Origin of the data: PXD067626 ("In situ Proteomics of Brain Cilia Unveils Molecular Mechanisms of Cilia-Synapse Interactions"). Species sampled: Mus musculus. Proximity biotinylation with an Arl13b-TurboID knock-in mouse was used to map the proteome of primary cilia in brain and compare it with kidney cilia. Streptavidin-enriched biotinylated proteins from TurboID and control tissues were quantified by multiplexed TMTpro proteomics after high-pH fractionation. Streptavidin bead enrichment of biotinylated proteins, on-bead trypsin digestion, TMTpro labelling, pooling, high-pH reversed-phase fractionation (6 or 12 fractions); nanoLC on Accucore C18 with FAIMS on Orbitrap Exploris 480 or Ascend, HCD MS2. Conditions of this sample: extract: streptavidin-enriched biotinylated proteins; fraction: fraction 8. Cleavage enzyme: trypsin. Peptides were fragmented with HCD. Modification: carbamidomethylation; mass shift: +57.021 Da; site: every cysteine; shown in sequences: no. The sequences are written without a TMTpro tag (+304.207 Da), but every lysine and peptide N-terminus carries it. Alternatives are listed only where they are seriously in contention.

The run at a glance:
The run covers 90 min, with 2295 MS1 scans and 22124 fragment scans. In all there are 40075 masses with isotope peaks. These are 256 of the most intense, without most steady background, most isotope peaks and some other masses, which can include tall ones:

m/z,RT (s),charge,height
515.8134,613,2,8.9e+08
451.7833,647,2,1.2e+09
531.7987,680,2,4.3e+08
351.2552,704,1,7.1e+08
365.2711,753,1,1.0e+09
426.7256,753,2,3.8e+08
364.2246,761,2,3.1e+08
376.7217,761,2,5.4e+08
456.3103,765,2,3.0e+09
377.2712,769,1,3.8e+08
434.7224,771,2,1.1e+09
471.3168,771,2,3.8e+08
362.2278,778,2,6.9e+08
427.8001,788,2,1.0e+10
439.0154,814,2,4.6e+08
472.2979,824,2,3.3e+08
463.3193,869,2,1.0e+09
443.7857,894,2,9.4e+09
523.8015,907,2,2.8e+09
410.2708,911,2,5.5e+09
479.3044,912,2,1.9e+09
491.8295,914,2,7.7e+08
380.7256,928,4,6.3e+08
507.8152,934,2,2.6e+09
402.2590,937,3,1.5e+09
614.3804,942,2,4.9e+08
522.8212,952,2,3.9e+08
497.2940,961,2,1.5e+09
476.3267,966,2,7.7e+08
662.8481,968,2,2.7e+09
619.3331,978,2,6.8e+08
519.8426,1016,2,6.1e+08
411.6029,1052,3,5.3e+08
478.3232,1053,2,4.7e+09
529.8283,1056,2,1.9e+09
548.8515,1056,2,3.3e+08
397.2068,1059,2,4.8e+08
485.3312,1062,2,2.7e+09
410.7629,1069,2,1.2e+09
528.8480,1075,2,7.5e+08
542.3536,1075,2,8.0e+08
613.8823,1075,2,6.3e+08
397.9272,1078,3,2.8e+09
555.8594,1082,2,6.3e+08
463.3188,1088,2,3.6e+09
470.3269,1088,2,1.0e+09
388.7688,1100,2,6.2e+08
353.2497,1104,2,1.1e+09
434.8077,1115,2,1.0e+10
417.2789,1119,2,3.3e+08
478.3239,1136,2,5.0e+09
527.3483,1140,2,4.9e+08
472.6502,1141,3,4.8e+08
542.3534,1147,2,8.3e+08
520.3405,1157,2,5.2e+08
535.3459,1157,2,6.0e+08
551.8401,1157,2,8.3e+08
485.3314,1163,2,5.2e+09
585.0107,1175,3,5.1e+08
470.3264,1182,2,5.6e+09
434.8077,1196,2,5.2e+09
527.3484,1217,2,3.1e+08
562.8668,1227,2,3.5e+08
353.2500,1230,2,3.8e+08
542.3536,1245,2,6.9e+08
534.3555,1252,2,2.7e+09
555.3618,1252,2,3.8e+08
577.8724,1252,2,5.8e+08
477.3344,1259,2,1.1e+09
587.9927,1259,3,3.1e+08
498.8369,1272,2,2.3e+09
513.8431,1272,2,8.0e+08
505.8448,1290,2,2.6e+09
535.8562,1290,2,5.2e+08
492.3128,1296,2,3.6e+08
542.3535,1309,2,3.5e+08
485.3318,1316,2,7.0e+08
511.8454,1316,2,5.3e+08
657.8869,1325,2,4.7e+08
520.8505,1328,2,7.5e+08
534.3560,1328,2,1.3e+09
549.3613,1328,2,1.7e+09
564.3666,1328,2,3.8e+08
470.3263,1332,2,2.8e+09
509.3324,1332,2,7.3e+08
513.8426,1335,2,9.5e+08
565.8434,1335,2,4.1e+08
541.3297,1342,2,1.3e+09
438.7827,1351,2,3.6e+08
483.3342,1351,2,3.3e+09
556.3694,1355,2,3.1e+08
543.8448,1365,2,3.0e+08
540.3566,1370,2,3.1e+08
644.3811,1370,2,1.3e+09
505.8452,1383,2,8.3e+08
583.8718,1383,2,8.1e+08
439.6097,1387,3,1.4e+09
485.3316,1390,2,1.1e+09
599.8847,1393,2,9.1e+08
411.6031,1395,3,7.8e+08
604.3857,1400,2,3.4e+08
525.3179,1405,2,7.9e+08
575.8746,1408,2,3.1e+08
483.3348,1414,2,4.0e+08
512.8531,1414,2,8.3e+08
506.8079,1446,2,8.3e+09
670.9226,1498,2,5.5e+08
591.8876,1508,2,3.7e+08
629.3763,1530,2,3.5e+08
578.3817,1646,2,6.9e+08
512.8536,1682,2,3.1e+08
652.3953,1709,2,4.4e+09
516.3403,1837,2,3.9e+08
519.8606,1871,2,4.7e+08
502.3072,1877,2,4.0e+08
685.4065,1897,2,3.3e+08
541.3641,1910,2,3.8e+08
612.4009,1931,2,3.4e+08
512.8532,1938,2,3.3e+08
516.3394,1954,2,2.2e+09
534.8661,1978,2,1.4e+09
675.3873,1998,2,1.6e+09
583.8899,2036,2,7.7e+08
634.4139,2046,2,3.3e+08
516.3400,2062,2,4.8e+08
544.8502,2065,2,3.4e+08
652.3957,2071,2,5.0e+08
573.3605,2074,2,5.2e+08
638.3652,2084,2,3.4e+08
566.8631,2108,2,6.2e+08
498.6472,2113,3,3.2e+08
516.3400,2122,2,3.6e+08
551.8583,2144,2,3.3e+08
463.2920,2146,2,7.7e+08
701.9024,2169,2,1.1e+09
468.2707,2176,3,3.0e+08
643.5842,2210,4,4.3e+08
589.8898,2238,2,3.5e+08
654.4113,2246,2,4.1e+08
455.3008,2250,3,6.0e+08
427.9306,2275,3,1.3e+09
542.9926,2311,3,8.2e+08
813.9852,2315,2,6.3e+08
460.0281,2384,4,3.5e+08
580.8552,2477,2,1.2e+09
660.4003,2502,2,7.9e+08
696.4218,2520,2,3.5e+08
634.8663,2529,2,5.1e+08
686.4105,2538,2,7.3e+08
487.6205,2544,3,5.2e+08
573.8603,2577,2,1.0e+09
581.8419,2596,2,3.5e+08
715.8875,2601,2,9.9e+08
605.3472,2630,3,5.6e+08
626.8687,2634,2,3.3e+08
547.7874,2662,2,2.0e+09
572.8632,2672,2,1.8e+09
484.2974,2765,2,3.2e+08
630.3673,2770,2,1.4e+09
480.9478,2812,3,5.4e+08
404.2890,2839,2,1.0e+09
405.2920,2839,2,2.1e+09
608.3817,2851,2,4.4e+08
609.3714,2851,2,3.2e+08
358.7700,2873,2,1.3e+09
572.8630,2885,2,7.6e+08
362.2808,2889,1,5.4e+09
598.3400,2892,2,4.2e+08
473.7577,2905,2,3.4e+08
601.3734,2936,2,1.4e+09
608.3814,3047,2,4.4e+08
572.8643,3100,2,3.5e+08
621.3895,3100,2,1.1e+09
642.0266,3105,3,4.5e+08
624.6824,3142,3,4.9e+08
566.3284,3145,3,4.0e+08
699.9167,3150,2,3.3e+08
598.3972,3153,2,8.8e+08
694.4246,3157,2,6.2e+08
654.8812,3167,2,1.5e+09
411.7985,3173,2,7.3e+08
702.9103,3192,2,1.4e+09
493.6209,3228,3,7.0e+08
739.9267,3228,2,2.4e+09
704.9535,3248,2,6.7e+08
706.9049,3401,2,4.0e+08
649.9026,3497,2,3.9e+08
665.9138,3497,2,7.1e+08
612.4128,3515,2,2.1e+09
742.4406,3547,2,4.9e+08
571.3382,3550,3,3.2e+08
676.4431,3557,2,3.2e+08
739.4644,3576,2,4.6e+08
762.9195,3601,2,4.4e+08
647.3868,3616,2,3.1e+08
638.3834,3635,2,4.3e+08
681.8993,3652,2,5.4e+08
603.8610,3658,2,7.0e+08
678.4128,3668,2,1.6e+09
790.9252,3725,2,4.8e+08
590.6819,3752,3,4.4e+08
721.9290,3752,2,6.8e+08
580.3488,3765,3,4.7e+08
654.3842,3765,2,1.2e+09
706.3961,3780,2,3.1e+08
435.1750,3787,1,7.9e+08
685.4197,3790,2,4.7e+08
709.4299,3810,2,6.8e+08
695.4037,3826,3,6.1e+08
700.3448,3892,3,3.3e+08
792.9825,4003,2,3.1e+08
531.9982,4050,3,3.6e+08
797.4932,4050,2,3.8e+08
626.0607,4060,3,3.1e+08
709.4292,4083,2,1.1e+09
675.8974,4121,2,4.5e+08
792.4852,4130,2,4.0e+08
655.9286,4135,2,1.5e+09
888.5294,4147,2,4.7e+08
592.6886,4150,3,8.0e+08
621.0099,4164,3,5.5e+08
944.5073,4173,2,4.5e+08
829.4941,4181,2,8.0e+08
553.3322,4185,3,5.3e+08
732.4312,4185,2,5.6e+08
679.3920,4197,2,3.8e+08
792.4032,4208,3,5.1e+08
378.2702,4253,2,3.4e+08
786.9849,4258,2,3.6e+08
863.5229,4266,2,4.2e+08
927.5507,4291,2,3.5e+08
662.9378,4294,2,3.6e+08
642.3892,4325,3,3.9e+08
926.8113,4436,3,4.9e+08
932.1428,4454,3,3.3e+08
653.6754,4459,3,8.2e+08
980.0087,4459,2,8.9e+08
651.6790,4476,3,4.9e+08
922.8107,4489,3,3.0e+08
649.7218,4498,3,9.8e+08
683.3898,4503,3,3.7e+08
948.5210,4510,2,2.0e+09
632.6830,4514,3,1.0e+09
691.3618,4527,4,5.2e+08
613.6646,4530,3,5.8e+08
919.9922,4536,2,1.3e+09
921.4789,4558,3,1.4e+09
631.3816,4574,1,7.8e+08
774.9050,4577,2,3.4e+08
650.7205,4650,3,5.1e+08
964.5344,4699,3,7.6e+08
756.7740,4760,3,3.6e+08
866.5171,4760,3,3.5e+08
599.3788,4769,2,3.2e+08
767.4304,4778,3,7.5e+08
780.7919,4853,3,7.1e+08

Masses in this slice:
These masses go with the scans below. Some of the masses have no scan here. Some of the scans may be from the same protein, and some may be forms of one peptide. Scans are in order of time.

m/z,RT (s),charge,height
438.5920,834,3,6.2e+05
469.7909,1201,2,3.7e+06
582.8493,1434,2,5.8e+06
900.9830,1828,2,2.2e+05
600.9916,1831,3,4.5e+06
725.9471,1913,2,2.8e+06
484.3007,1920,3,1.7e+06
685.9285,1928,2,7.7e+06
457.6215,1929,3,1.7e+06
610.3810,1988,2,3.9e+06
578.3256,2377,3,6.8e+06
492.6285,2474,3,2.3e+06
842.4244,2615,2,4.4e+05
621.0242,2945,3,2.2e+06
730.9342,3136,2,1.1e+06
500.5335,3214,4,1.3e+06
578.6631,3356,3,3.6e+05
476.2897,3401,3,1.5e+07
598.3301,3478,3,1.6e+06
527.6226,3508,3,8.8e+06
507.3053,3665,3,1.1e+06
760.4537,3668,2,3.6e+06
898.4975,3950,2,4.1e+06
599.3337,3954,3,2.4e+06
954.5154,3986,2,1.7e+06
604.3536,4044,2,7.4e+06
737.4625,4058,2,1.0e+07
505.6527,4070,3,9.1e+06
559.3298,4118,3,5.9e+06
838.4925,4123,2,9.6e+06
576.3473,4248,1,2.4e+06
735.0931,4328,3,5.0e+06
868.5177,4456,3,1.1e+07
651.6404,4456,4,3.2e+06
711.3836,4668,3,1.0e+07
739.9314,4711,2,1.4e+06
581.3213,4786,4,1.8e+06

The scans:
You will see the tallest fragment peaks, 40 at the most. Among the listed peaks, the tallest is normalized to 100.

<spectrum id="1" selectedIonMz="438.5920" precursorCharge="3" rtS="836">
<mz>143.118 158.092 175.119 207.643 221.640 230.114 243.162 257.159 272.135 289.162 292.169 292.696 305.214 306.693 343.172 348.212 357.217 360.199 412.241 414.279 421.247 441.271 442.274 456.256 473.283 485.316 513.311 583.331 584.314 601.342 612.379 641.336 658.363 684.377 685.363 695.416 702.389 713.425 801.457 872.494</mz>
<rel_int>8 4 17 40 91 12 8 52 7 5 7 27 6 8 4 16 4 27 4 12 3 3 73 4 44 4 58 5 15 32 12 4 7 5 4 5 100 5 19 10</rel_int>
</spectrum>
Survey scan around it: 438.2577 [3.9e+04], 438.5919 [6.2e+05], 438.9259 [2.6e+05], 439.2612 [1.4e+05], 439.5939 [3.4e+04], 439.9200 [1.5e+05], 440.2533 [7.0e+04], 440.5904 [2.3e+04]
Proposed peptide: HAVTQLANR (99%)
Annotated peaks:
175.119  y1
289.162  y2
360.199  y3
473.283  y4
601.342  y5
702.389  y6
801.457  y7
872.494  y8
442.274  b1
221.640  b1++
513.311  b2
257.159  b2++
612.379  b3
306.693  b3++
713.425  b4
357.217  b4++
421.247  b5++
158.092  y1-NH3
272.135  y2-NH3
343.172  y3-NH3
456.256  y4-NH3
584.314  y5-NH3
684.377  y6-H2O
685.363  y6-NH3
695.416  b4-H2O
348.212  b4-H2O++
412.241  b5-H2O++
414.279  a1
485.316  a2
230.114  int(TQ)
305.214  intact tag

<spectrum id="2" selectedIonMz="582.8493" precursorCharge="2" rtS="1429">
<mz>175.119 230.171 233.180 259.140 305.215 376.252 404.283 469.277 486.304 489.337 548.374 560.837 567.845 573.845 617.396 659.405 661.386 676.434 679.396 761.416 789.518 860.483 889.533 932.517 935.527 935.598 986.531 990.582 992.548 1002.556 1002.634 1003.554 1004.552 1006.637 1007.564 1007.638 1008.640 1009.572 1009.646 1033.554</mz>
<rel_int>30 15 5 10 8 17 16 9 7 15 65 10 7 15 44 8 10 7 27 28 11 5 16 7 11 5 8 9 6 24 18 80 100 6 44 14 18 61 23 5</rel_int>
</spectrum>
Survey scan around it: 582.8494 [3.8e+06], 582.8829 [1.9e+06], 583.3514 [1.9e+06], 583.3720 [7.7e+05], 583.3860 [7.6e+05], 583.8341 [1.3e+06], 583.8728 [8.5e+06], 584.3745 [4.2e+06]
Proposed peptide: VSTSPLTR (95%)
Annotated peaks:
175.119  y1
486.304  y4
761.416  y7
404.283  b1
679.396  b4
889.533  b6
990.582  b7
259.140  y2-NH3
469.277  y4-NH3
661.386  b4-H2O
573.845  parent-H2O++
305.215  intact tag

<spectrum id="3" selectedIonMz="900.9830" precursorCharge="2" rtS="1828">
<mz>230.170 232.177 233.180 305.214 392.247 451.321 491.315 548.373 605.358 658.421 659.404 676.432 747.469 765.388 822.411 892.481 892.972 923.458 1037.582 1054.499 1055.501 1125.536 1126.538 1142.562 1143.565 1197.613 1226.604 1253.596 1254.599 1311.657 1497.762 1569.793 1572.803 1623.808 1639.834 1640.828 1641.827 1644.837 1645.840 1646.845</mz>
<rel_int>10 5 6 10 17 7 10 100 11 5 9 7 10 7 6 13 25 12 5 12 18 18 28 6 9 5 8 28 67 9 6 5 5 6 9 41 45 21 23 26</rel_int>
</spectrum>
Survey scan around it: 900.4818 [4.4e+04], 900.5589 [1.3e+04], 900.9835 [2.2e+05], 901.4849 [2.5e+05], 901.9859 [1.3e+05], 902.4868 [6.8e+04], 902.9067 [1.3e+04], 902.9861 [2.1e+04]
Proposed peptide: SVNCGTMAQPK (99%)
Annotated peaks:
451.321  y1
548.373  y2
676.432  y3
747.469  y4
392.247  b1
491.315  b2
605.358  b3
765.388  b4
822.411  b5
923.458  b6
1054.499  b7
1125.536  b8
1253.596  b9
658.421  y3-H2O
659.404  y3-NH3
305.214  intact tag

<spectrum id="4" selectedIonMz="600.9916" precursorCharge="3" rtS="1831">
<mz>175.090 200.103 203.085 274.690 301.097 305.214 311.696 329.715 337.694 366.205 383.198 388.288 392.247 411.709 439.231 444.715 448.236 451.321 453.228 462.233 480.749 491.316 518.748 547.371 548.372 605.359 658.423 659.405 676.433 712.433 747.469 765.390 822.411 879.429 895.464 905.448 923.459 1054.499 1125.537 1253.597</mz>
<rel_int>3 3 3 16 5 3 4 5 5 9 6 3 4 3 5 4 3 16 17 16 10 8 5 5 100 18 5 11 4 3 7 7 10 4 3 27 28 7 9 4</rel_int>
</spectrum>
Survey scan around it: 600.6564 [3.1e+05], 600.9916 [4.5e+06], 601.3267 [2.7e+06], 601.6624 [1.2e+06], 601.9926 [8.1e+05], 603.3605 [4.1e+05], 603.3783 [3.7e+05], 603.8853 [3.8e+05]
The same neutral mass as scan 3, in a different charge state and at about the same time. Recurring here: that scan's b6, b7, b8, b9, y1, y2, y3 and y4.
Proposed peptide: SVNCGTMAQPK (99%)
Annotated peaks:
451.321  y1
548.372  y2
274.690  y2++
676.433  y3
747.469  y4
392.247  b1
491.316  b2
605.359  b3
765.390  b4
822.411  b5
923.459  b6
1054.499  b7
1125.537  b8
1253.597  b9
658.423  y3-H2O
659.405  y3-NH3
905.448  b6-H2O
895.464  a6
175.090  int(MA-CO)
200.103  int(AQ)
203.085  int(MA)
305.214  intact tag

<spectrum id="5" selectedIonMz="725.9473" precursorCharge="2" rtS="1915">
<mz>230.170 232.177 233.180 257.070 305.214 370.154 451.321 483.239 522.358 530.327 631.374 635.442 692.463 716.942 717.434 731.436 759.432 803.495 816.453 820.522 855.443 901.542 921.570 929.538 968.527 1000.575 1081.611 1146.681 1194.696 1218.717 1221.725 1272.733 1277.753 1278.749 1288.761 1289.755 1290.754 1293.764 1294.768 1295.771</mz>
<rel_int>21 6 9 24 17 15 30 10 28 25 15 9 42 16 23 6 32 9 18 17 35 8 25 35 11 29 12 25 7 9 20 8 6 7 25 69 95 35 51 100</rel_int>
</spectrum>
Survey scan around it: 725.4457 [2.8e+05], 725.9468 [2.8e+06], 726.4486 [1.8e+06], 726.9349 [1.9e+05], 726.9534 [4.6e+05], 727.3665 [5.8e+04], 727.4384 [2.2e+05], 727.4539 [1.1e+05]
Proposed peptide: PQTQGLAK (99%)
Annotated peaks:
451.321  y1
522.358  y2
635.442  y3
692.463  y4
820.522  y5
921.570  y6
530.327  b2
631.374  b3
759.432  b4
816.453  b5
929.538  b6
1000.575  b7
803.495  y5-NH3
731.436  a4
901.542  a6
716.942  parent-H2O++
717.434  parent-NH3++
305.214  intact tag

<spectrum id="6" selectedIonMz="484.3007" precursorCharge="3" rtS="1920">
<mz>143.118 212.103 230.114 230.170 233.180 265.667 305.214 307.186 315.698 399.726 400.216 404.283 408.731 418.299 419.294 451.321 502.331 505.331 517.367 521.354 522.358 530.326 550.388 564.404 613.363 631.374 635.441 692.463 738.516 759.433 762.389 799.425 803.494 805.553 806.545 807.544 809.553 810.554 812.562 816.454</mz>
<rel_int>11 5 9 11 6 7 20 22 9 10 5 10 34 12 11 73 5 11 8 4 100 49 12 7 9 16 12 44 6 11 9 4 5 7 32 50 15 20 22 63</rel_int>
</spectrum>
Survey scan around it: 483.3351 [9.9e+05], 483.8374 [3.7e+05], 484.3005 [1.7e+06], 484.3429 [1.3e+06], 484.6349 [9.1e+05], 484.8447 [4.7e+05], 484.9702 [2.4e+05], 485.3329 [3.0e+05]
Same neutral mass as scan 5, in a different charge state and at about the same time. Shared peaks include that scan's b2, b3, b4, b5, y1, y2, y3 and y4.
Proposed peptide: PQTQGLAK (99%)
Annotated peaks:
451.321  y1
522.358  y2
635.441  y3
692.463  y4
530.326  b2
631.374  b3
759.433  b4
816.454  b5
505.331  y2-NH3
803.494  y5-NH3
613.363  b3-H2O
799.425  b5-NH3
502.331  a2
212.103  int(QT-H2O)
230.114  int(QT)
400.216  int(TQGL)
305.214  intact tag

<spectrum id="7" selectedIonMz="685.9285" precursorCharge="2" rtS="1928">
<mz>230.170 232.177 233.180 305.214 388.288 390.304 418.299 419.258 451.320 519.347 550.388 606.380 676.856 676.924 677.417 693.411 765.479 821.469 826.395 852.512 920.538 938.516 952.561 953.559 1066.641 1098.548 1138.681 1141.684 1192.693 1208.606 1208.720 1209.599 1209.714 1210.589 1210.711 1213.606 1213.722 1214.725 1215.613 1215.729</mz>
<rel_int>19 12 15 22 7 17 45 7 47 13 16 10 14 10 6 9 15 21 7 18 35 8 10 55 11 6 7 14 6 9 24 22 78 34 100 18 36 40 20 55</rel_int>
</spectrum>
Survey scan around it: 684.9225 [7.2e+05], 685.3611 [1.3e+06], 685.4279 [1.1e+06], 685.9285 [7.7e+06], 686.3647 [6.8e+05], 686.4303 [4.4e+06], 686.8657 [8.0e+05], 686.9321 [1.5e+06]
Proposed peptide: ITSSQVK (99%)
Annotated peaks:
451.320  y1
550.388  y2
765.479  y4
852.512  y5
953.559  y6
418.299  b1
519.347  b2
606.380  b3
693.411  b4
821.469  b5
920.538  b6
390.304  a1
676.924  parent-H2O++
677.417  parent-NH3++
305.214  intact tag

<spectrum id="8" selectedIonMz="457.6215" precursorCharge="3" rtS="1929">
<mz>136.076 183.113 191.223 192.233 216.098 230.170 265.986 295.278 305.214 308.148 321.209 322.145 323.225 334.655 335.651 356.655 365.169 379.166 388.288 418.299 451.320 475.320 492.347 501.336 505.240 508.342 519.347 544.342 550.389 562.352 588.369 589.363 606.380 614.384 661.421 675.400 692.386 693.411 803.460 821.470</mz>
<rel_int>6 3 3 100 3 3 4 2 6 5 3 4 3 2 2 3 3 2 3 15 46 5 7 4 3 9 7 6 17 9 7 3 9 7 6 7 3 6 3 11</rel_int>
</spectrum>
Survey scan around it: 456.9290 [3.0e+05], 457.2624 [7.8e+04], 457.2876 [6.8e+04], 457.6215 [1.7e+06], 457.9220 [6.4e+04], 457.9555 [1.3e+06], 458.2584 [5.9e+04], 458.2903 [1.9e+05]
Same neutral mass as scan 7, in a different charge state and at about the same time. The peaks in common include that scan's b1, b2, b3, b4, b5, y1 and y2.
Proposed peptide: ITSSQVK (99%)
Annotated peaks:
451.320  y1
550.389  y2
418.299  b1
519.347  b2
606.380  b3
693.411  b4
821.470  b5
661.421  y3-NH3
501.336  b2-H2O
588.369  b3-H2O
675.400  b4-H2O
803.460  b5-H2O
305.214  intact tag

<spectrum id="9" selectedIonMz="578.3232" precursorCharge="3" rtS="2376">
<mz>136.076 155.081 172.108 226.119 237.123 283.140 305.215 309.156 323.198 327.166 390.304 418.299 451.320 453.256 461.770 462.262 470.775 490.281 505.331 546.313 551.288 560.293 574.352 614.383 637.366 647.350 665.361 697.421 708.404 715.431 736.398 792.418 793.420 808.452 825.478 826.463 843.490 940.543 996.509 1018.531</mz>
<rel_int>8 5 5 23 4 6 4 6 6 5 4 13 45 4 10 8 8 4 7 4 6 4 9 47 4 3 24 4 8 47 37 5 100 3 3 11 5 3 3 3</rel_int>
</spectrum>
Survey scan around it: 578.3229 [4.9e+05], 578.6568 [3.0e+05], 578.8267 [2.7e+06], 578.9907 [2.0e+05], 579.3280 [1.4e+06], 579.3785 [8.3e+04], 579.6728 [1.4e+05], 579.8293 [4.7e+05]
Proposed peptide: ISCAGPQTYK (99%)
Annotated peaks:
451.320  y1
614.383  y2
715.431  y3
843.490  y4
940.543  y5
470.775  y5++
418.299  b1
505.331  b2
665.361  b3
736.398  b4
793.420  b5
1018.531  b7
697.421  y3-H2O
825.478  y4-H2O
826.463  y4-NH3
461.770  y5-H2O++
462.262  y5-NH3++
490.281  y6-H2O++
647.350  b3-H2O
390.304  a1
637.366  a3
708.404  a4
155.081  int(GP)
226.119  int(PQ)
283.140  int(GPQ)
309.156  int(PQT-H2O)
327.166  int(PQT)
136.076  Y immonium
305.215  intact tag

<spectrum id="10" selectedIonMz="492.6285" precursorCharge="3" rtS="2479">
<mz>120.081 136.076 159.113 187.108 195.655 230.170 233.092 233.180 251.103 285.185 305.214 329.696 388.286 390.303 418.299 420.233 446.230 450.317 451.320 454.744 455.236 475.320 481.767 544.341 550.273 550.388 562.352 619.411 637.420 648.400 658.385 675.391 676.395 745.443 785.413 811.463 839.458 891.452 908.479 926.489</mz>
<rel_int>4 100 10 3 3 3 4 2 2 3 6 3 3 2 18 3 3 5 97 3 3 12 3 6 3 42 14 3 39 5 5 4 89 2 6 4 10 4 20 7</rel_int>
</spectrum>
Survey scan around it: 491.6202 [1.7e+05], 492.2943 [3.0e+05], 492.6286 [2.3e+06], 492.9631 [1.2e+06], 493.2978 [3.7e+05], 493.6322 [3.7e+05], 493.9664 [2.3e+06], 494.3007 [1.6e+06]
Proposed peptide: IGSNYSVK (99%)
Annotated peaks:
451.320  y1
550.388  y2
637.420  y3
418.299  b1
475.320  b2
562.352  b3
676.395  b4
839.458  b5
926.489  b6
619.411  y3-H2O
544.341  b3-H2O
658.385  b4-H2O
908.479  b6-H2O
390.303  a1
648.400  a4
811.463  a5
159.113  int(SV-CO)
187.108  int(SV)
233.092  int(YS-H2O)
251.103  int(YS)
136.076  Y immonium
305.214  intact tag

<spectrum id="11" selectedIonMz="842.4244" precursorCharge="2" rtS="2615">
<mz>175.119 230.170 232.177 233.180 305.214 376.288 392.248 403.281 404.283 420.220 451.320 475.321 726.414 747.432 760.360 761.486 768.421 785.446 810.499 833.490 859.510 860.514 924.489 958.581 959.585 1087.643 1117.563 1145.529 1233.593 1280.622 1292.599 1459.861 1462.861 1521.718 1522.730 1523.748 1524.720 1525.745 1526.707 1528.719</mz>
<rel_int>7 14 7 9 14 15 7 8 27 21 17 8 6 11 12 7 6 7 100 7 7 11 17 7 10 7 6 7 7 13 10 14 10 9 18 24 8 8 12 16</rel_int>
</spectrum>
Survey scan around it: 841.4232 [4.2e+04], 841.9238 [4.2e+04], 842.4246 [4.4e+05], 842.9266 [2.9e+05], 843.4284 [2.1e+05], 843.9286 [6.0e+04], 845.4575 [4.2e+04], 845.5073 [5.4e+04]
Proposed peptide: SFWAQPQDASSR (85%)
Annotated peaks:
175.119  y1
420.220  y4
760.360  y7
1145.529  y10
1292.599  y11
392.248  b1
924.489  b5
305.214  intact tag

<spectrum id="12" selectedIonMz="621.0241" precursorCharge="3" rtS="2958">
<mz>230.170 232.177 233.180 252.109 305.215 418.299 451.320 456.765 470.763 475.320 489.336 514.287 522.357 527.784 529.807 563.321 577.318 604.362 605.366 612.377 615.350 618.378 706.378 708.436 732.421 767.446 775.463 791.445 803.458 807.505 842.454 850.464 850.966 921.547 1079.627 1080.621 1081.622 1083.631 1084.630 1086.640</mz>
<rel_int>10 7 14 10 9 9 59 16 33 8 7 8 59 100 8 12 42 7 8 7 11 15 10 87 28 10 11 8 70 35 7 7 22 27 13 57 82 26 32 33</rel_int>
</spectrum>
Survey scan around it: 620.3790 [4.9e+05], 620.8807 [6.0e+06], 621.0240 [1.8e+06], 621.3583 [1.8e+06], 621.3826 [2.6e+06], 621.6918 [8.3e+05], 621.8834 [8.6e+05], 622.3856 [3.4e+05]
Proposed peptide: LAENAHNVWAK (99%)
Annotated peaks:
451.320  y1
522.357  y2
708.436  y3
807.505  y4
921.547  y5
529.807  y6++
418.299  b1
489.336  b2
618.378  b3
732.421  b4
803.458  b5
470.763  b6++
527.784  b7++
577.318  b8++
775.463  a5
615.350  parent-NH3+++
252.109  int(HN)
305.215  intact tag

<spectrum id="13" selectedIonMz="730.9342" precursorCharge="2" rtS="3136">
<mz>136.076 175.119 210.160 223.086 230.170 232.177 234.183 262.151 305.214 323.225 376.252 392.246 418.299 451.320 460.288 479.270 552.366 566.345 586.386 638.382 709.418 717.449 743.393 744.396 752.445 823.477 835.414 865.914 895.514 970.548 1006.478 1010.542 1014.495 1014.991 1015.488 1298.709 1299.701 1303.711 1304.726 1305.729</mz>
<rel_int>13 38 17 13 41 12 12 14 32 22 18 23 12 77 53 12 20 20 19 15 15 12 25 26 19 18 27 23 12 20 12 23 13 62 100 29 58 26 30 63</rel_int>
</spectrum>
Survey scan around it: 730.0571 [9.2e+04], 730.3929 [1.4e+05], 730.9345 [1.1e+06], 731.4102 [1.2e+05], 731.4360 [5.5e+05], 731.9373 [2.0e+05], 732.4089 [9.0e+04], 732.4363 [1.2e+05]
Proposed peptide: SVFASVDK (99%)
Annotated peaks:
451.320  y1
566.345  y2
752.445  y4
823.477  y5
970.548  y6
392.246  b1
638.382  b3
709.418  b4
895.514  b6
1010.542  b7
305.214  intact tag

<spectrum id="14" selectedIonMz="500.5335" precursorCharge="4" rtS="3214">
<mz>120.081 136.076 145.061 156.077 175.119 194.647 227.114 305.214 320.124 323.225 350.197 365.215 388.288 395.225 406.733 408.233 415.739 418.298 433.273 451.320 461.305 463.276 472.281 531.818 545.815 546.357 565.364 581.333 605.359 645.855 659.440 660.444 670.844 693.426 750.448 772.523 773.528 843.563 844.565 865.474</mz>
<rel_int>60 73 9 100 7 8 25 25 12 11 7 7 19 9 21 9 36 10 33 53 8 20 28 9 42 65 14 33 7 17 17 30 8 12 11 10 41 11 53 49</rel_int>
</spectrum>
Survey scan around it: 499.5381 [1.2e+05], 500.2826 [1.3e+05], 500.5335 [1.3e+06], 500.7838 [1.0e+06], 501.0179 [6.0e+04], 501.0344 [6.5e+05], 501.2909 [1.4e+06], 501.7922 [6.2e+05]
Proposed peptide: SLSHTLFAESGNK (99%)
Annotated peaks:
451.320  y1
565.364  y2
365.215  b4++
415.739  b5++
472.281  b6++
545.815  b7++
581.333  b8++
645.855  b9++
605.359  y3-NH3
406.733  b5-H2O++
463.276  b6-H2O++
120.081  F immonium
305.214  intact tag

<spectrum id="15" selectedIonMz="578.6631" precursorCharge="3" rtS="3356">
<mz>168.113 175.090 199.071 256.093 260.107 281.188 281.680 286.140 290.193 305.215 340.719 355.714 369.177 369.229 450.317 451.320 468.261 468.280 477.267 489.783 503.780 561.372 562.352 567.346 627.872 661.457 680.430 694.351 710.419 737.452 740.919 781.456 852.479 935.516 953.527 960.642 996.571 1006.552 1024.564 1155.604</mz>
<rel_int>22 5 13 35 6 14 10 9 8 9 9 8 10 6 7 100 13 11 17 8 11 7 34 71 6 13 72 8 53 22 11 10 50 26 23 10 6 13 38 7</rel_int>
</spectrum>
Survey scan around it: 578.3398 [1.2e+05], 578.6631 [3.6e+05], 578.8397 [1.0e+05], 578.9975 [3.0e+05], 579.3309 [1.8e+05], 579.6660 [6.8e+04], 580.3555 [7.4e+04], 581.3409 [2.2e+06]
Proposed peptide: YVLGDTAMQK (99%)
Annotated peaks:
451.320  y1
290.193  y2++
710.419  y3
355.714  y3++
781.456  y4
468.280  b1
567.346  b2
680.430  b3
737.452  b4
852.479  b5
953.527  b6
1024.564  b7
1155.604  b8
561.372  y2-H2O
562.352  y2-NH3
281.680  y2-NH3++
935.516  b6-H2O
1006.552  b7-H2O
996.571  a7
260.107  int(MQ)
286.140  int(LGD)
305.215  intact tag

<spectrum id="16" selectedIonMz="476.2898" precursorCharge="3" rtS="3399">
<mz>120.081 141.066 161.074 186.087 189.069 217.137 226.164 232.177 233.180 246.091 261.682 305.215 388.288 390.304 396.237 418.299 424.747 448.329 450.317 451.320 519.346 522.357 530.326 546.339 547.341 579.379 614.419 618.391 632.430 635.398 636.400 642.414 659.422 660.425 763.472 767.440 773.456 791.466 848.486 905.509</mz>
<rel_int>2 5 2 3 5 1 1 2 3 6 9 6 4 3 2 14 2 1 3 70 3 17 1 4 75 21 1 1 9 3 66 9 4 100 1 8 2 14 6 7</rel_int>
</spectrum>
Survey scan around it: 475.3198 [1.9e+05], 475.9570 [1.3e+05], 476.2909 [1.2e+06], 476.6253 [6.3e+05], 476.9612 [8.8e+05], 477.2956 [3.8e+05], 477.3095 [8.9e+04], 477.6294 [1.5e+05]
Proposed peptide: IEIMGGAK (99%)
Annotated peaks:
451.320  y1
226.164  y1++
522.357  y2
261.682  y2++
579.379  y3
636.400  y4
767.440  y5
418.299  b1
547.341  b2
660.425  b3
791.466  b4
848.486  b5
905.509  b6
618.391  y4-H2O
642.414  b3-H2O
773.456  b4-H2O
390.304  a1
519.346  a2
632.430  a3
763.472  a4
161.074  int(MG-CO)
186.087  int(GGA)
189.069  int(MG)
246.091  int(MGG)
305.215  intact tag

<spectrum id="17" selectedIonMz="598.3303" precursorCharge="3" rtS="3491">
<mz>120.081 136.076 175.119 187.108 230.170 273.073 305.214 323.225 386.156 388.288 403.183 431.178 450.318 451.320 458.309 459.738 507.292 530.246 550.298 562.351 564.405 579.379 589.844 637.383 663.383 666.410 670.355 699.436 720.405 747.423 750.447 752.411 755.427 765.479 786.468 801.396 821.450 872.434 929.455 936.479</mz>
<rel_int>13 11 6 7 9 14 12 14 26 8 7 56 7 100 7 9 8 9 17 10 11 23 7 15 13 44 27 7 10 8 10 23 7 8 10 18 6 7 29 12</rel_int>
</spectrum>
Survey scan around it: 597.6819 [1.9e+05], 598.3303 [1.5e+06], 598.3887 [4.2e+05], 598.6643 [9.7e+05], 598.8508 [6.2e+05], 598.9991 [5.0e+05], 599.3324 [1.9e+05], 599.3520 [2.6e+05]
Proposed peptide: MNLGTDASTFK (99%)
Annotated peaks:
451.320  y1
699.436  y3
786.468  y4
550.298  b2
663.383  b3
720.405  b4
821.450  b5
936.479  b6
120.081  F immonium
305.214  intact tag

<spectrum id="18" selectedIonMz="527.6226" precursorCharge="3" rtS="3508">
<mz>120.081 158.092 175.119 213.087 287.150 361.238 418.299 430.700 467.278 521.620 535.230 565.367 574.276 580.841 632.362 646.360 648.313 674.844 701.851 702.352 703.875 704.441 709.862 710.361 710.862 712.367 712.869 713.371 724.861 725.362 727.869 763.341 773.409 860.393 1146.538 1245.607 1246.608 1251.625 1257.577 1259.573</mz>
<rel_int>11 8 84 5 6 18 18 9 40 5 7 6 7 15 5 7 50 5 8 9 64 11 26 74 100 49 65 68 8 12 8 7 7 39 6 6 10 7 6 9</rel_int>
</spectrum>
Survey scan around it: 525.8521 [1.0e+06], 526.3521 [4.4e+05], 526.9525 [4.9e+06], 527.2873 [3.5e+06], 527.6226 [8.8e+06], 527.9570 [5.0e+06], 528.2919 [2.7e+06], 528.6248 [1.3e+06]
Proposed peptide: LFRPDLNMDR (99%)
Annotated peaks:
175.119  y1
535.230  y4
648.313  y5
763.341  y6
860.393  y7
430.700  y7++
418.299  b1
565.367  b2
361.238  b3++
467.278  b5++
580.841  b7++
646.360  b8++
703.875  b9++
158.092  y1-NH3
1146.538  y9-NH3
704.441  b3-NH3
521.620  parent-H2O+++
213.087  int(PD)
120.081  F immonium

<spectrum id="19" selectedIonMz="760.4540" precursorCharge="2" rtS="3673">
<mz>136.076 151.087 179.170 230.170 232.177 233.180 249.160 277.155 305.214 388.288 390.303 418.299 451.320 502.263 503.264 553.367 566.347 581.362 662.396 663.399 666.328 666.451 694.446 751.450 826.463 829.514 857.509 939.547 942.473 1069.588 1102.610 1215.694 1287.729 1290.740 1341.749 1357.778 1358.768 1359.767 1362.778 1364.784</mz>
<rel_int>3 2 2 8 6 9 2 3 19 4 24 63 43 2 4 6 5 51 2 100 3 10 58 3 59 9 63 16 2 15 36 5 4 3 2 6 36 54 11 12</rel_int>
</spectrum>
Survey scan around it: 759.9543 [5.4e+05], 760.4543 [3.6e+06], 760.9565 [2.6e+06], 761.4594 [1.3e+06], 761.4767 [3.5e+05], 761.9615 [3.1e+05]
Proposed peptide: IYIYPDK (99%)
Annotated peaks:
451.320  y1
566.347  y2
663.399  y3
826.463  y4
939.547  y5
1102.610  y6
418.299  b1
581.362  b2
694.446  b3
857.509  b4
1069.588  b6
390.303  a1
553.367  a2
666.451  a3
829.514  a4
751.450  parent-H2O++
249.160  int(YI-CO)
277.155  int(YI)
136.076  Y immonium
305.214  intact tag

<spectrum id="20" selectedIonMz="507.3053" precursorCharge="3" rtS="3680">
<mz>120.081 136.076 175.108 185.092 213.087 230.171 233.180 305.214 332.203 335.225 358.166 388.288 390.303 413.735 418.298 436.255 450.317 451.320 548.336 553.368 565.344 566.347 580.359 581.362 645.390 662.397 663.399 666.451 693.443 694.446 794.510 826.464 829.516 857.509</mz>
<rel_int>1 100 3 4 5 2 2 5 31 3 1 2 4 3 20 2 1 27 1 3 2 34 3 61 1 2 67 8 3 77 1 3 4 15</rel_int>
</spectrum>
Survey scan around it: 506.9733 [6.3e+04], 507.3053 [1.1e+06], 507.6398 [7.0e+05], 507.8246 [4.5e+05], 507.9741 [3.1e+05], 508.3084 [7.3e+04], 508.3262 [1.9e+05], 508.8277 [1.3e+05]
The same neutral mass as scan 19, at another charge and at about the same time. The peaks in common include that scan's b1, b2, b3, b4, y1, y2, y3 and y4.
Proposed peptide: IYIYPDK (98%)
Annotated peaks:
451.320  y1
566.347  y2
663.399  y3
332.203  y3++
826.464  y4
413.735  y4++
418.298  b1
581.362  b2
694.446  b3
857.509  b4
548.336  y2-H2O
645.390  y3-H2O
390.303  a1
553.368  a2
666.451  a3
829.516  a4
185.092  int(PD-CO)
213.087  int(PD)
136.076  Y immonium
305.214  intact tag

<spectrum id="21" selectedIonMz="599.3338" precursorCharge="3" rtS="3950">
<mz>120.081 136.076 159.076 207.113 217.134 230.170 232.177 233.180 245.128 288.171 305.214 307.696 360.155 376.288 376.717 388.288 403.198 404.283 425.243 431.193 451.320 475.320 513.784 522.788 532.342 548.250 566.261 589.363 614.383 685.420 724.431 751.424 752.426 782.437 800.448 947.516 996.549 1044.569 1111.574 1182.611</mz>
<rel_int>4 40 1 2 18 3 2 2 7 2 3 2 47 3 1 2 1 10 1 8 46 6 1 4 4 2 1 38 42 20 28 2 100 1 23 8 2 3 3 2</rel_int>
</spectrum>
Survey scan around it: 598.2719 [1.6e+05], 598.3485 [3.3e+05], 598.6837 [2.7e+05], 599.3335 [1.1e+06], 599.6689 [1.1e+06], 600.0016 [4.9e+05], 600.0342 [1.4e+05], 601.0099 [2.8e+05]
Proposed peptide: VAGGYPFDAYK (99%)
Annotated peaks:
451.320  y1
614.383  y2
307.696  y2++
685.420  y3
800.448  y4
947.516  y5
1044.569  y6
522.788  y6++
404.283  b1
475.320  b2
532.342  b3
589.363  b4
752.426  b5
996.549  b7
1111.574  b8
1182.611  b9
782.437  y4-H2O
513.784  y6-H2O++
376.288  a1
724.431  a5
217.134  int(PF-CO)
245.128  int(PF)
360.155  int(PFD)
431.193  int(PFDA)
120.081  F immonium
136.076  Y immonium
305.214  intact tag

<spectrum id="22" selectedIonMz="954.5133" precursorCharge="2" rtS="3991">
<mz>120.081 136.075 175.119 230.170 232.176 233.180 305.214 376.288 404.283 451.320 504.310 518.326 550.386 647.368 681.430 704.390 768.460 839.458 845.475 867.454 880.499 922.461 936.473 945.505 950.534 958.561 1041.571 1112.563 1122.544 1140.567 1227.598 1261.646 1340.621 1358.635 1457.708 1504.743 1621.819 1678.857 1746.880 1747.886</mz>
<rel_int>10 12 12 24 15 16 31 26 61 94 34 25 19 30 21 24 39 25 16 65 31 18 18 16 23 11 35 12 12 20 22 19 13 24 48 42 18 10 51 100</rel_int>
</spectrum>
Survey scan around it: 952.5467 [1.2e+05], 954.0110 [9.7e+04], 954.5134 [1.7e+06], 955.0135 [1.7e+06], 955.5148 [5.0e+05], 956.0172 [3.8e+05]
Proposed peptide: VNEGYSWSMVK (99%)
Annotated peaks:
451.320  y1
550.386  y2
681.430  y3
768.460  y4
1041.571  y6
1261.646  y8
1504.743  y10
404.283  b1
518.326  b2
647.368  b3
704.390  b4
867.454  b5
1140.567  b7
1227.598  b8
1358.635  b9
1457.708  b10
936.473  b6-H2O
1122.544  b7-H2O
1340.621  b9-H2O
376.288  a1
839.458  a5
1112.563  a7
945.505  parent-H2O++
136.075  Y immonium
305.214  intact tag

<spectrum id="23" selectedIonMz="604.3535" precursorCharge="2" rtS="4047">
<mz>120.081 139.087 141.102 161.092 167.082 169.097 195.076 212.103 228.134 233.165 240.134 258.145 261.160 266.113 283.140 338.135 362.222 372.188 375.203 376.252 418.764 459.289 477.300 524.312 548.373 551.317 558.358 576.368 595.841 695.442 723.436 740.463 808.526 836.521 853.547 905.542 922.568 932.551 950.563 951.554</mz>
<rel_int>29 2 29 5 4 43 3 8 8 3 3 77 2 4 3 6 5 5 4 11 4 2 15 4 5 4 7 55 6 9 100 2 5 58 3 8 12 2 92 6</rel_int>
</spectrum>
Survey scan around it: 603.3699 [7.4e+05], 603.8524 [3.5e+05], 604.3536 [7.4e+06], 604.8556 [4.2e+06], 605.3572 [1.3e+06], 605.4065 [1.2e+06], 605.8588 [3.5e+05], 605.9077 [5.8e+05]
Proposed peptide: ATVFLNPAA (99%)
Annotated peaks:
161.092  y2
258.145  y3
372.188  y4
376.252  b1
477.300  b2
576.368  b3
723.436  b4
836.521  b5
950.563  b6
240.134  y3-H2O
459.289  b2-H2O
558.358  b3-H2O
932.551  b6-H2O
548.373  a3
695.442  a4
808.526  a5
922.568  a6
595.841  parent-NH3++
141.102  int(PA-CO)
169.097  int(PA)
212.103  int(NP)
228.134  int(LN)
233.165  int(FL-CO)
261.160  int(FL)
283.140  int(NPA)
375.203  int(FLN)
120.081  F immonium

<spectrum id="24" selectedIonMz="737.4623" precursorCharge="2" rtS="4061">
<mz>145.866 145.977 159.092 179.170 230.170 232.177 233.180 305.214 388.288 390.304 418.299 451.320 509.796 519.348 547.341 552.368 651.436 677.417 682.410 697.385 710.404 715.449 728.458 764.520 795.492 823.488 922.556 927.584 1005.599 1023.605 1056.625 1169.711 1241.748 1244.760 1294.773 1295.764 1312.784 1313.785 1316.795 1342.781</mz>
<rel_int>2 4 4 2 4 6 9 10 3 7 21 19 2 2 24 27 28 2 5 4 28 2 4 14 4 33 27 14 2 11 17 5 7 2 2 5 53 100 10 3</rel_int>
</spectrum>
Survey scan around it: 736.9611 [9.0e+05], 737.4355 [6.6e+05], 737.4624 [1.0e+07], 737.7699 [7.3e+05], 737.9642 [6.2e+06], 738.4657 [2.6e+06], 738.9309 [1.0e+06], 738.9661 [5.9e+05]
Proposed peptide: LEYIVTK (99%)
Annotated peaks:
451.320  y1
552.368  y2
651.436  y3
764.520  y4
927.584  y5
1056.625  y6
418.299  b1
547.341  b2
710.404  b3
823.488  b4
922.556  b5
1023.605  b6
1005.599  b6-H2O
390.304  a1
519.348  a2
682.410  a3
795.492  a4
728.458  parent-H2O++
305.214  intact tag

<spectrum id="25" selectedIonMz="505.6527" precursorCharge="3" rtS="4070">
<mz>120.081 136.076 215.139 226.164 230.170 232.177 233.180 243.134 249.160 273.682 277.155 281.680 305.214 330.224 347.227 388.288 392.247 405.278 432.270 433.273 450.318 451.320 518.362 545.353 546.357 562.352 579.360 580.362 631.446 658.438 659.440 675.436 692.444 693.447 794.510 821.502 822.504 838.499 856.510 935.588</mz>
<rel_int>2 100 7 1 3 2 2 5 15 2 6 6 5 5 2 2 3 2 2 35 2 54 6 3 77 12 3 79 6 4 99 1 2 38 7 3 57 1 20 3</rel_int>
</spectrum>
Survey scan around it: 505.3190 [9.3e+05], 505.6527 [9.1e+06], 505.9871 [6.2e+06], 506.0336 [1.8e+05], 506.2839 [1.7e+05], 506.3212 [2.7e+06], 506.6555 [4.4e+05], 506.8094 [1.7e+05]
Proposed peptide: QLLYLEK (99%)
Annotated peaks:
451.320  y1
226.164  y1++
580.362  y2
693.447  y3
347.227  y3++
856.510  y4
433.273  b1
546.357  b2
659.440  b3
822.504  b4
935.588  b5
562.352  y2-H2O
281.680  y2-H2O++
675.436  y3-H2O
838.499  y4-H2O
405.278  a1
518.362  a2
631.446  a3
794.510  a4
215.139  int(LE-CO)
243.134  int(LE)
249.160  int(LY-CO)
277.155  int(LY)
136.076  Y immonium
305.214  intact tag

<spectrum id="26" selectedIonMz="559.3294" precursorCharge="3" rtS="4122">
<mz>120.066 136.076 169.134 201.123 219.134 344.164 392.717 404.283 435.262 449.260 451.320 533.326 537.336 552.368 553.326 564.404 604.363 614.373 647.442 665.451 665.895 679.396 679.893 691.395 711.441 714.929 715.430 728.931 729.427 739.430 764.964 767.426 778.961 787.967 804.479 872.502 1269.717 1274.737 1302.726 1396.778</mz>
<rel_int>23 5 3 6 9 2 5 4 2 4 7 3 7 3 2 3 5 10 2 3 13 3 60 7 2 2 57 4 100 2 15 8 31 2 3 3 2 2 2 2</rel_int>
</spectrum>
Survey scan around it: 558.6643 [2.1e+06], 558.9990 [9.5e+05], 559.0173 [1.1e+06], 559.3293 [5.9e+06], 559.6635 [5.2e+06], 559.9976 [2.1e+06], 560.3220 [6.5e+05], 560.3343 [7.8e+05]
Proposed peptide: VETGILRPGMVVT (99%)
Annotated peaks:
120.066  y1
219.134  y2
872.502  y8
404.283  b1
533.326  b2
691.395  b4
804.479  b5
537.336  b7++
614.373  b9++
679.893  b10++
729.427  b11++
778.961  b12++
201.123  y2-H2O
553.326  parent-H2O+++

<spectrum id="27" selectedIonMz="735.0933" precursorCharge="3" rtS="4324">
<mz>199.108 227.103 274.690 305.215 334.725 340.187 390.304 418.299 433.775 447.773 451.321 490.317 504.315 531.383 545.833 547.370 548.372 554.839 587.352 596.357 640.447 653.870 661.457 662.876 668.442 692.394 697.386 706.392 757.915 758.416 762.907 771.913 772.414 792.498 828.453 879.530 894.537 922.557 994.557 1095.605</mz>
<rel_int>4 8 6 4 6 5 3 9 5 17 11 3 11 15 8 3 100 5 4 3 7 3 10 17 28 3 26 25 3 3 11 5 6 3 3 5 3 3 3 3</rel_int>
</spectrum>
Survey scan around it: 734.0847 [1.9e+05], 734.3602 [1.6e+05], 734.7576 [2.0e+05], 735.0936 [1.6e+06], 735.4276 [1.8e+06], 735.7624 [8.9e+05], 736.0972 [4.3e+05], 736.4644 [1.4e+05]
Proposed peptide: ILHPELTTDSMIPK (99%)
Annotated peaks:
451.321  y1
548.372  y2
274.690  y2++
661.457  y3
792.498  y4
879.530  y5
994.557  y6
1095.605  y7
418.299  b1
531.383  b2
668.442  b3
334.725  b3++
894.537  b5
447.773  b5++
504.315  b6++
554.839  b7++
662.876  b9++
706.392  b10++
771.913  b11++
828.453  b12++
545.833  b7-H2O++
596.357  b8-H2O++
653.870  b9-H2O++
697.386  b10-H2O++
762.907  b11-H2O++
390.304  a1
640.447  a3
199.108  int(PE-CO)
227.103  int(PE)
340.187  int(PEL)
305.215  intact tag
772.414  b11++ 13C

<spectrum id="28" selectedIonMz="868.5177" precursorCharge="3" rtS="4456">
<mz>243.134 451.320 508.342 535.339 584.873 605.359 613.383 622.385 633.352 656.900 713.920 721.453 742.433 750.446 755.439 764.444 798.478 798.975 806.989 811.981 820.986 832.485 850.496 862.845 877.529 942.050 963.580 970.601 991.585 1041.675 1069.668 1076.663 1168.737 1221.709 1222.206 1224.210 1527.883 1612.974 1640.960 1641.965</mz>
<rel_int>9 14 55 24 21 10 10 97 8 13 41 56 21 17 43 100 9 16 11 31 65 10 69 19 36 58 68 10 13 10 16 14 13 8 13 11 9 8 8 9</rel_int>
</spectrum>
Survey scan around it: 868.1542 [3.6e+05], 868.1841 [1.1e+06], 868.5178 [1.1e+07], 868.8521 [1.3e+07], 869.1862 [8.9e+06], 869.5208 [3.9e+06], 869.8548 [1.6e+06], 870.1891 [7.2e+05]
Proposed peptide: DRLPLAVVGSNTIIEVNGK (99%)
Annotated peaks:
451.320  y1
508.342  y2
622.385  y3
721.453  y4
850.496  y5
963.580  y6
1076.663  y7
970.601  b6
1069.668  b7
535.339  b7++
1168.737  b8
584.873  b8++
613.383  b9++
656.900  b10++
713.920  b11++
1527.883  b12
764.444  b12++
1640.960  b13
820.986  b13++
877.529  b14++
942.050  b15++
991.585  b16++
605.359  y3-NH3
832.485  y5-H2O
755.439  b12-H2O++
811.981  b13-H2O++
1041.675  a7
1612.974  a13
862.845  parent-NH3+++
243.134  int(IE)
1641.965  b13 13C

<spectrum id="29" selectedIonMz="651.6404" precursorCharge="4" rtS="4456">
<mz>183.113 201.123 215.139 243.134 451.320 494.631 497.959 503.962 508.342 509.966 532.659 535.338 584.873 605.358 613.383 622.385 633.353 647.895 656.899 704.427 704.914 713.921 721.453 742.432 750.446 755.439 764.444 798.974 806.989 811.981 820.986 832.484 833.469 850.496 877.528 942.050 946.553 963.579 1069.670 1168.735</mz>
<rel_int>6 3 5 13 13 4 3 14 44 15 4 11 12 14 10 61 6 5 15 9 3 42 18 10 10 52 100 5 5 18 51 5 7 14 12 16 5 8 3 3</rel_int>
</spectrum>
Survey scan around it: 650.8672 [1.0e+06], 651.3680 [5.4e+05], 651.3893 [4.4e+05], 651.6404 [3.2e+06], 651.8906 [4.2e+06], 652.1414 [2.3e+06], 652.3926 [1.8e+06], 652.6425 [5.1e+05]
The same neutral mass as scan 28, in a different charge state and at about the same time. Shared peaks include that scan's b14++, b15++, y1, y2, y3, y4, y5 and y6.
Proposed peptide: DRLPLAVVGSNTIIEVNGK (99%)
Annotated peaks:
451.320  y1
508.342  y2
622.385  y3
721.453  y4
850.496  y5
963.579  y6
1069.670  b7
535.338  b7++
1168.735  b8
584.873  b8++
613.383  b9++
656.899  b10++
713.921  b11++
764.444  b12++
820.986  b13++
877.528  b14++
942.050  b15++
605.358  y3-NH3
704.427  y4-NH3
832.484  y5-H2O
833.469  y5-NH3
946.553  y6-NH3
647.895  b10-H2O++
704.914  b11-H2O++
755.439  b12-H2O++
811.981  b13-H2O++
215.139  int(TI)
243.134  int(IE)

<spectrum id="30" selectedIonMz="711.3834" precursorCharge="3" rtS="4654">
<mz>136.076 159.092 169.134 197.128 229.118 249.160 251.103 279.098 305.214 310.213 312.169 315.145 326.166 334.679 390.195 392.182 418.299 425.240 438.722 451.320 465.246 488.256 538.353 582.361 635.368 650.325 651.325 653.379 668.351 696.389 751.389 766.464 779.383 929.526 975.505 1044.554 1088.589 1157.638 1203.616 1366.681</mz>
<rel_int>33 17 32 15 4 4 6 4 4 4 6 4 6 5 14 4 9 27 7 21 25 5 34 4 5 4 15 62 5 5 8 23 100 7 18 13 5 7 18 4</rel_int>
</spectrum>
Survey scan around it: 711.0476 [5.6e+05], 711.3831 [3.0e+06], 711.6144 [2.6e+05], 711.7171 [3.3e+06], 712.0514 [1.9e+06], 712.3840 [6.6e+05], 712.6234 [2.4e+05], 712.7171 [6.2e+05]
Proposed peptide: CWQPVIDYIDSK (99%)
Annotated peaks:
451.320  y1
538.353  y2
653.379  y3
766.464  y4
929.526  y5
1044.554  y6
1157.638  y7
465.246  b1
651.325  b2
779.383  b3
975.505  b5
1088.589  b6
1203.616  b7
1366.681  b8
635.368  y3-H2O
751.389  a3
169.134  int(PV-CO)
197.128  int(PV)
229.118  int(ID)
251.103  int(DY-CO)
279.098  int(DY)
310.213  int(PVI)
315.145  int(WQ)
392.182  int(IDY)
425.240  int(PVID)
136.076  Y immonium
159.092  W immonium
305.214  intact tag

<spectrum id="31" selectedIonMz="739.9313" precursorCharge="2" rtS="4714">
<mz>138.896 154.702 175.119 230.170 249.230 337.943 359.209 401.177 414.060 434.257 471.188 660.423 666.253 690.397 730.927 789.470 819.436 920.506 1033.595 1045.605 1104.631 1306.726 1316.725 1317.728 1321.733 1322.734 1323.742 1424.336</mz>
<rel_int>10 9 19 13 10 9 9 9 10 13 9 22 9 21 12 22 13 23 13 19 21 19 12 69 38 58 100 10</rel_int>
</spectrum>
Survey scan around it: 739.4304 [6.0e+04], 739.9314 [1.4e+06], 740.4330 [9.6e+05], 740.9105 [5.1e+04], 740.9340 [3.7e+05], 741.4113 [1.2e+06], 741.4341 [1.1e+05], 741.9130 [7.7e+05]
Proposed peptide: ELIEMLAISR (99%)
Annotated peaks:
175.119  y1
690.397  y6
819.436  y7
1045.605  y9
434.257  b1
660.423  b3
789.470  b4
920.506  b5
1033.595  b6
1104.631  b7
730.927  parent-H2O++

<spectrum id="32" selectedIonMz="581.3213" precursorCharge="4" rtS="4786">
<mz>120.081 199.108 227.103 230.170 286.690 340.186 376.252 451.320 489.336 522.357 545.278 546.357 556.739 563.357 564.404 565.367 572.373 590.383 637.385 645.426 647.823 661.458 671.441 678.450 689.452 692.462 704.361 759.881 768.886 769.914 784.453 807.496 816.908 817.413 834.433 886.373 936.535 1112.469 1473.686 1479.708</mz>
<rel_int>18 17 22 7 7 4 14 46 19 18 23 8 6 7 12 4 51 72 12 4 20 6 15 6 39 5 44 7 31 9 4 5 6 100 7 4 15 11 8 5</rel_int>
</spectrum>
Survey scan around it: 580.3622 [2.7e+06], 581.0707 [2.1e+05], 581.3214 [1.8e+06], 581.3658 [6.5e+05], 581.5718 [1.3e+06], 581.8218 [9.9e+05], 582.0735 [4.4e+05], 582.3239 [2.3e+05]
Proposed peptide: unknown

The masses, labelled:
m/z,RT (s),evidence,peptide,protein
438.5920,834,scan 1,HAVTQLANR,Cct2
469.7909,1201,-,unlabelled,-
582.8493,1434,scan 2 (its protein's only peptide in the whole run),VSTSPLTR,Tmx2 (rests on one peptide)
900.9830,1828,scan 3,SVNCGTMAQPK,Septin7
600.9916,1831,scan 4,SVNCGTMAQPK,Septin7
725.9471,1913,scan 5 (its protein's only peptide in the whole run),PQTQGLAK,Src (or a close relative) (rests on one peptide)
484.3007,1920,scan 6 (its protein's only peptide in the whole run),PQTQGLAK,Src (or a close relative) (rests on one peptide)
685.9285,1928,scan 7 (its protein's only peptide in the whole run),ITSSQVK,Vps8 (rests on one peptide)
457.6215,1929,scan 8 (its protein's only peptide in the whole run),ITSSQVK,Vps8 (rests on one peptide)
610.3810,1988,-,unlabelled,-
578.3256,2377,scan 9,ISCAGPQTYK,Zfr
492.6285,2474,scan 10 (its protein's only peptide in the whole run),IGSNYSVK,Sqor (rests on one peptide)
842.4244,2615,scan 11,SFWAQPQDASSR,Agk
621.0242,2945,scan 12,LAENAHNVWAK,Ryr3
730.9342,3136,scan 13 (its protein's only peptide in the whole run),SVFASVDK,Clec16a (rests on one peptide)
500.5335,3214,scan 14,SLSHTLFAESGNK,Agk
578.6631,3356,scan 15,YVLGDTAMQK,Uba6
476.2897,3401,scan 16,IEIMGGAK,Ryr3
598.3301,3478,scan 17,MNLGTDASTFK,Ryr3
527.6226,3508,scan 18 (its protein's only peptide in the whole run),LFRPDLNMDR,Bcat1 (rests on one peptide)
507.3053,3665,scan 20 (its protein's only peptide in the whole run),IYIYPDK,Hectd3 (rests on one peptide)
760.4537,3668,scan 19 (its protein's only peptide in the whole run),IYIYPDK,Hectd3 (rests on one peptide)
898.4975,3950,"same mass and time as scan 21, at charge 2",VAGGYPFDAYK,Uba6
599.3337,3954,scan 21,VAGGYPFDAYK,Uba6
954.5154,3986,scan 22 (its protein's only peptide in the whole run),VNEGYSWSMVK,Fam151b (rests on one peptide)
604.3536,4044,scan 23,ATVFLNPAA,Agk
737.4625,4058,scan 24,LEYIVTK,Ryr3
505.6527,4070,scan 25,QLLYLEK,Ptp4a1 (or a close relative)
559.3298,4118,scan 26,VETGILRPGMVVT,Eef1a2
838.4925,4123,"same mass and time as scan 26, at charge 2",VETGILRPGMVVT,Eef1a2
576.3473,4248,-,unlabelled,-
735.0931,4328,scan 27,ILHPELTTDSMIPK,Gdap1l1
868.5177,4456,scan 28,DRLPLAVVGSNTIIEVNGK,Septin7
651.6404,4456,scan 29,DRLPLAVVGSNTIIEVNGK,Septin7
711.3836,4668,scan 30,CWQPVIDYIDSK,Septin7
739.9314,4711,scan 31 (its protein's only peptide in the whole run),ELIEMLAISR,Med4 (rests on one peptide)
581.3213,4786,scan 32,unlabelled,-

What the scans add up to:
- Scans 3, 4, 28, 29 and 30: 3 peptides of Septin-7 (Septin7, O55131). These scans cover residues 14-24, 125-136 and 241-259 of its 436 residues.
- Scans 11, 14 and 23: 3 peptides of Acylglycerol kinase, mitochondrial (Agk, Q9ESW4). These scans cover residues 63-71, 159-171 and 284-295 of its 421 residues.
- Scans 12, 16, 17 and 24: 4 peptides of Ryanodine receptor 3 (Ryr3, A2AGL3). These scans cover residues 986-996, 1201-1211, 2612-2618 and 4025-4032 of its 4863 residues.
- Scans 15 and 21: 2 peptides of Ubiquitin-like modifier-activating enzyme 6 (Uba6, Q8C7R4). These scans cover residues 49-58 and 912-922 of its 1053 residues.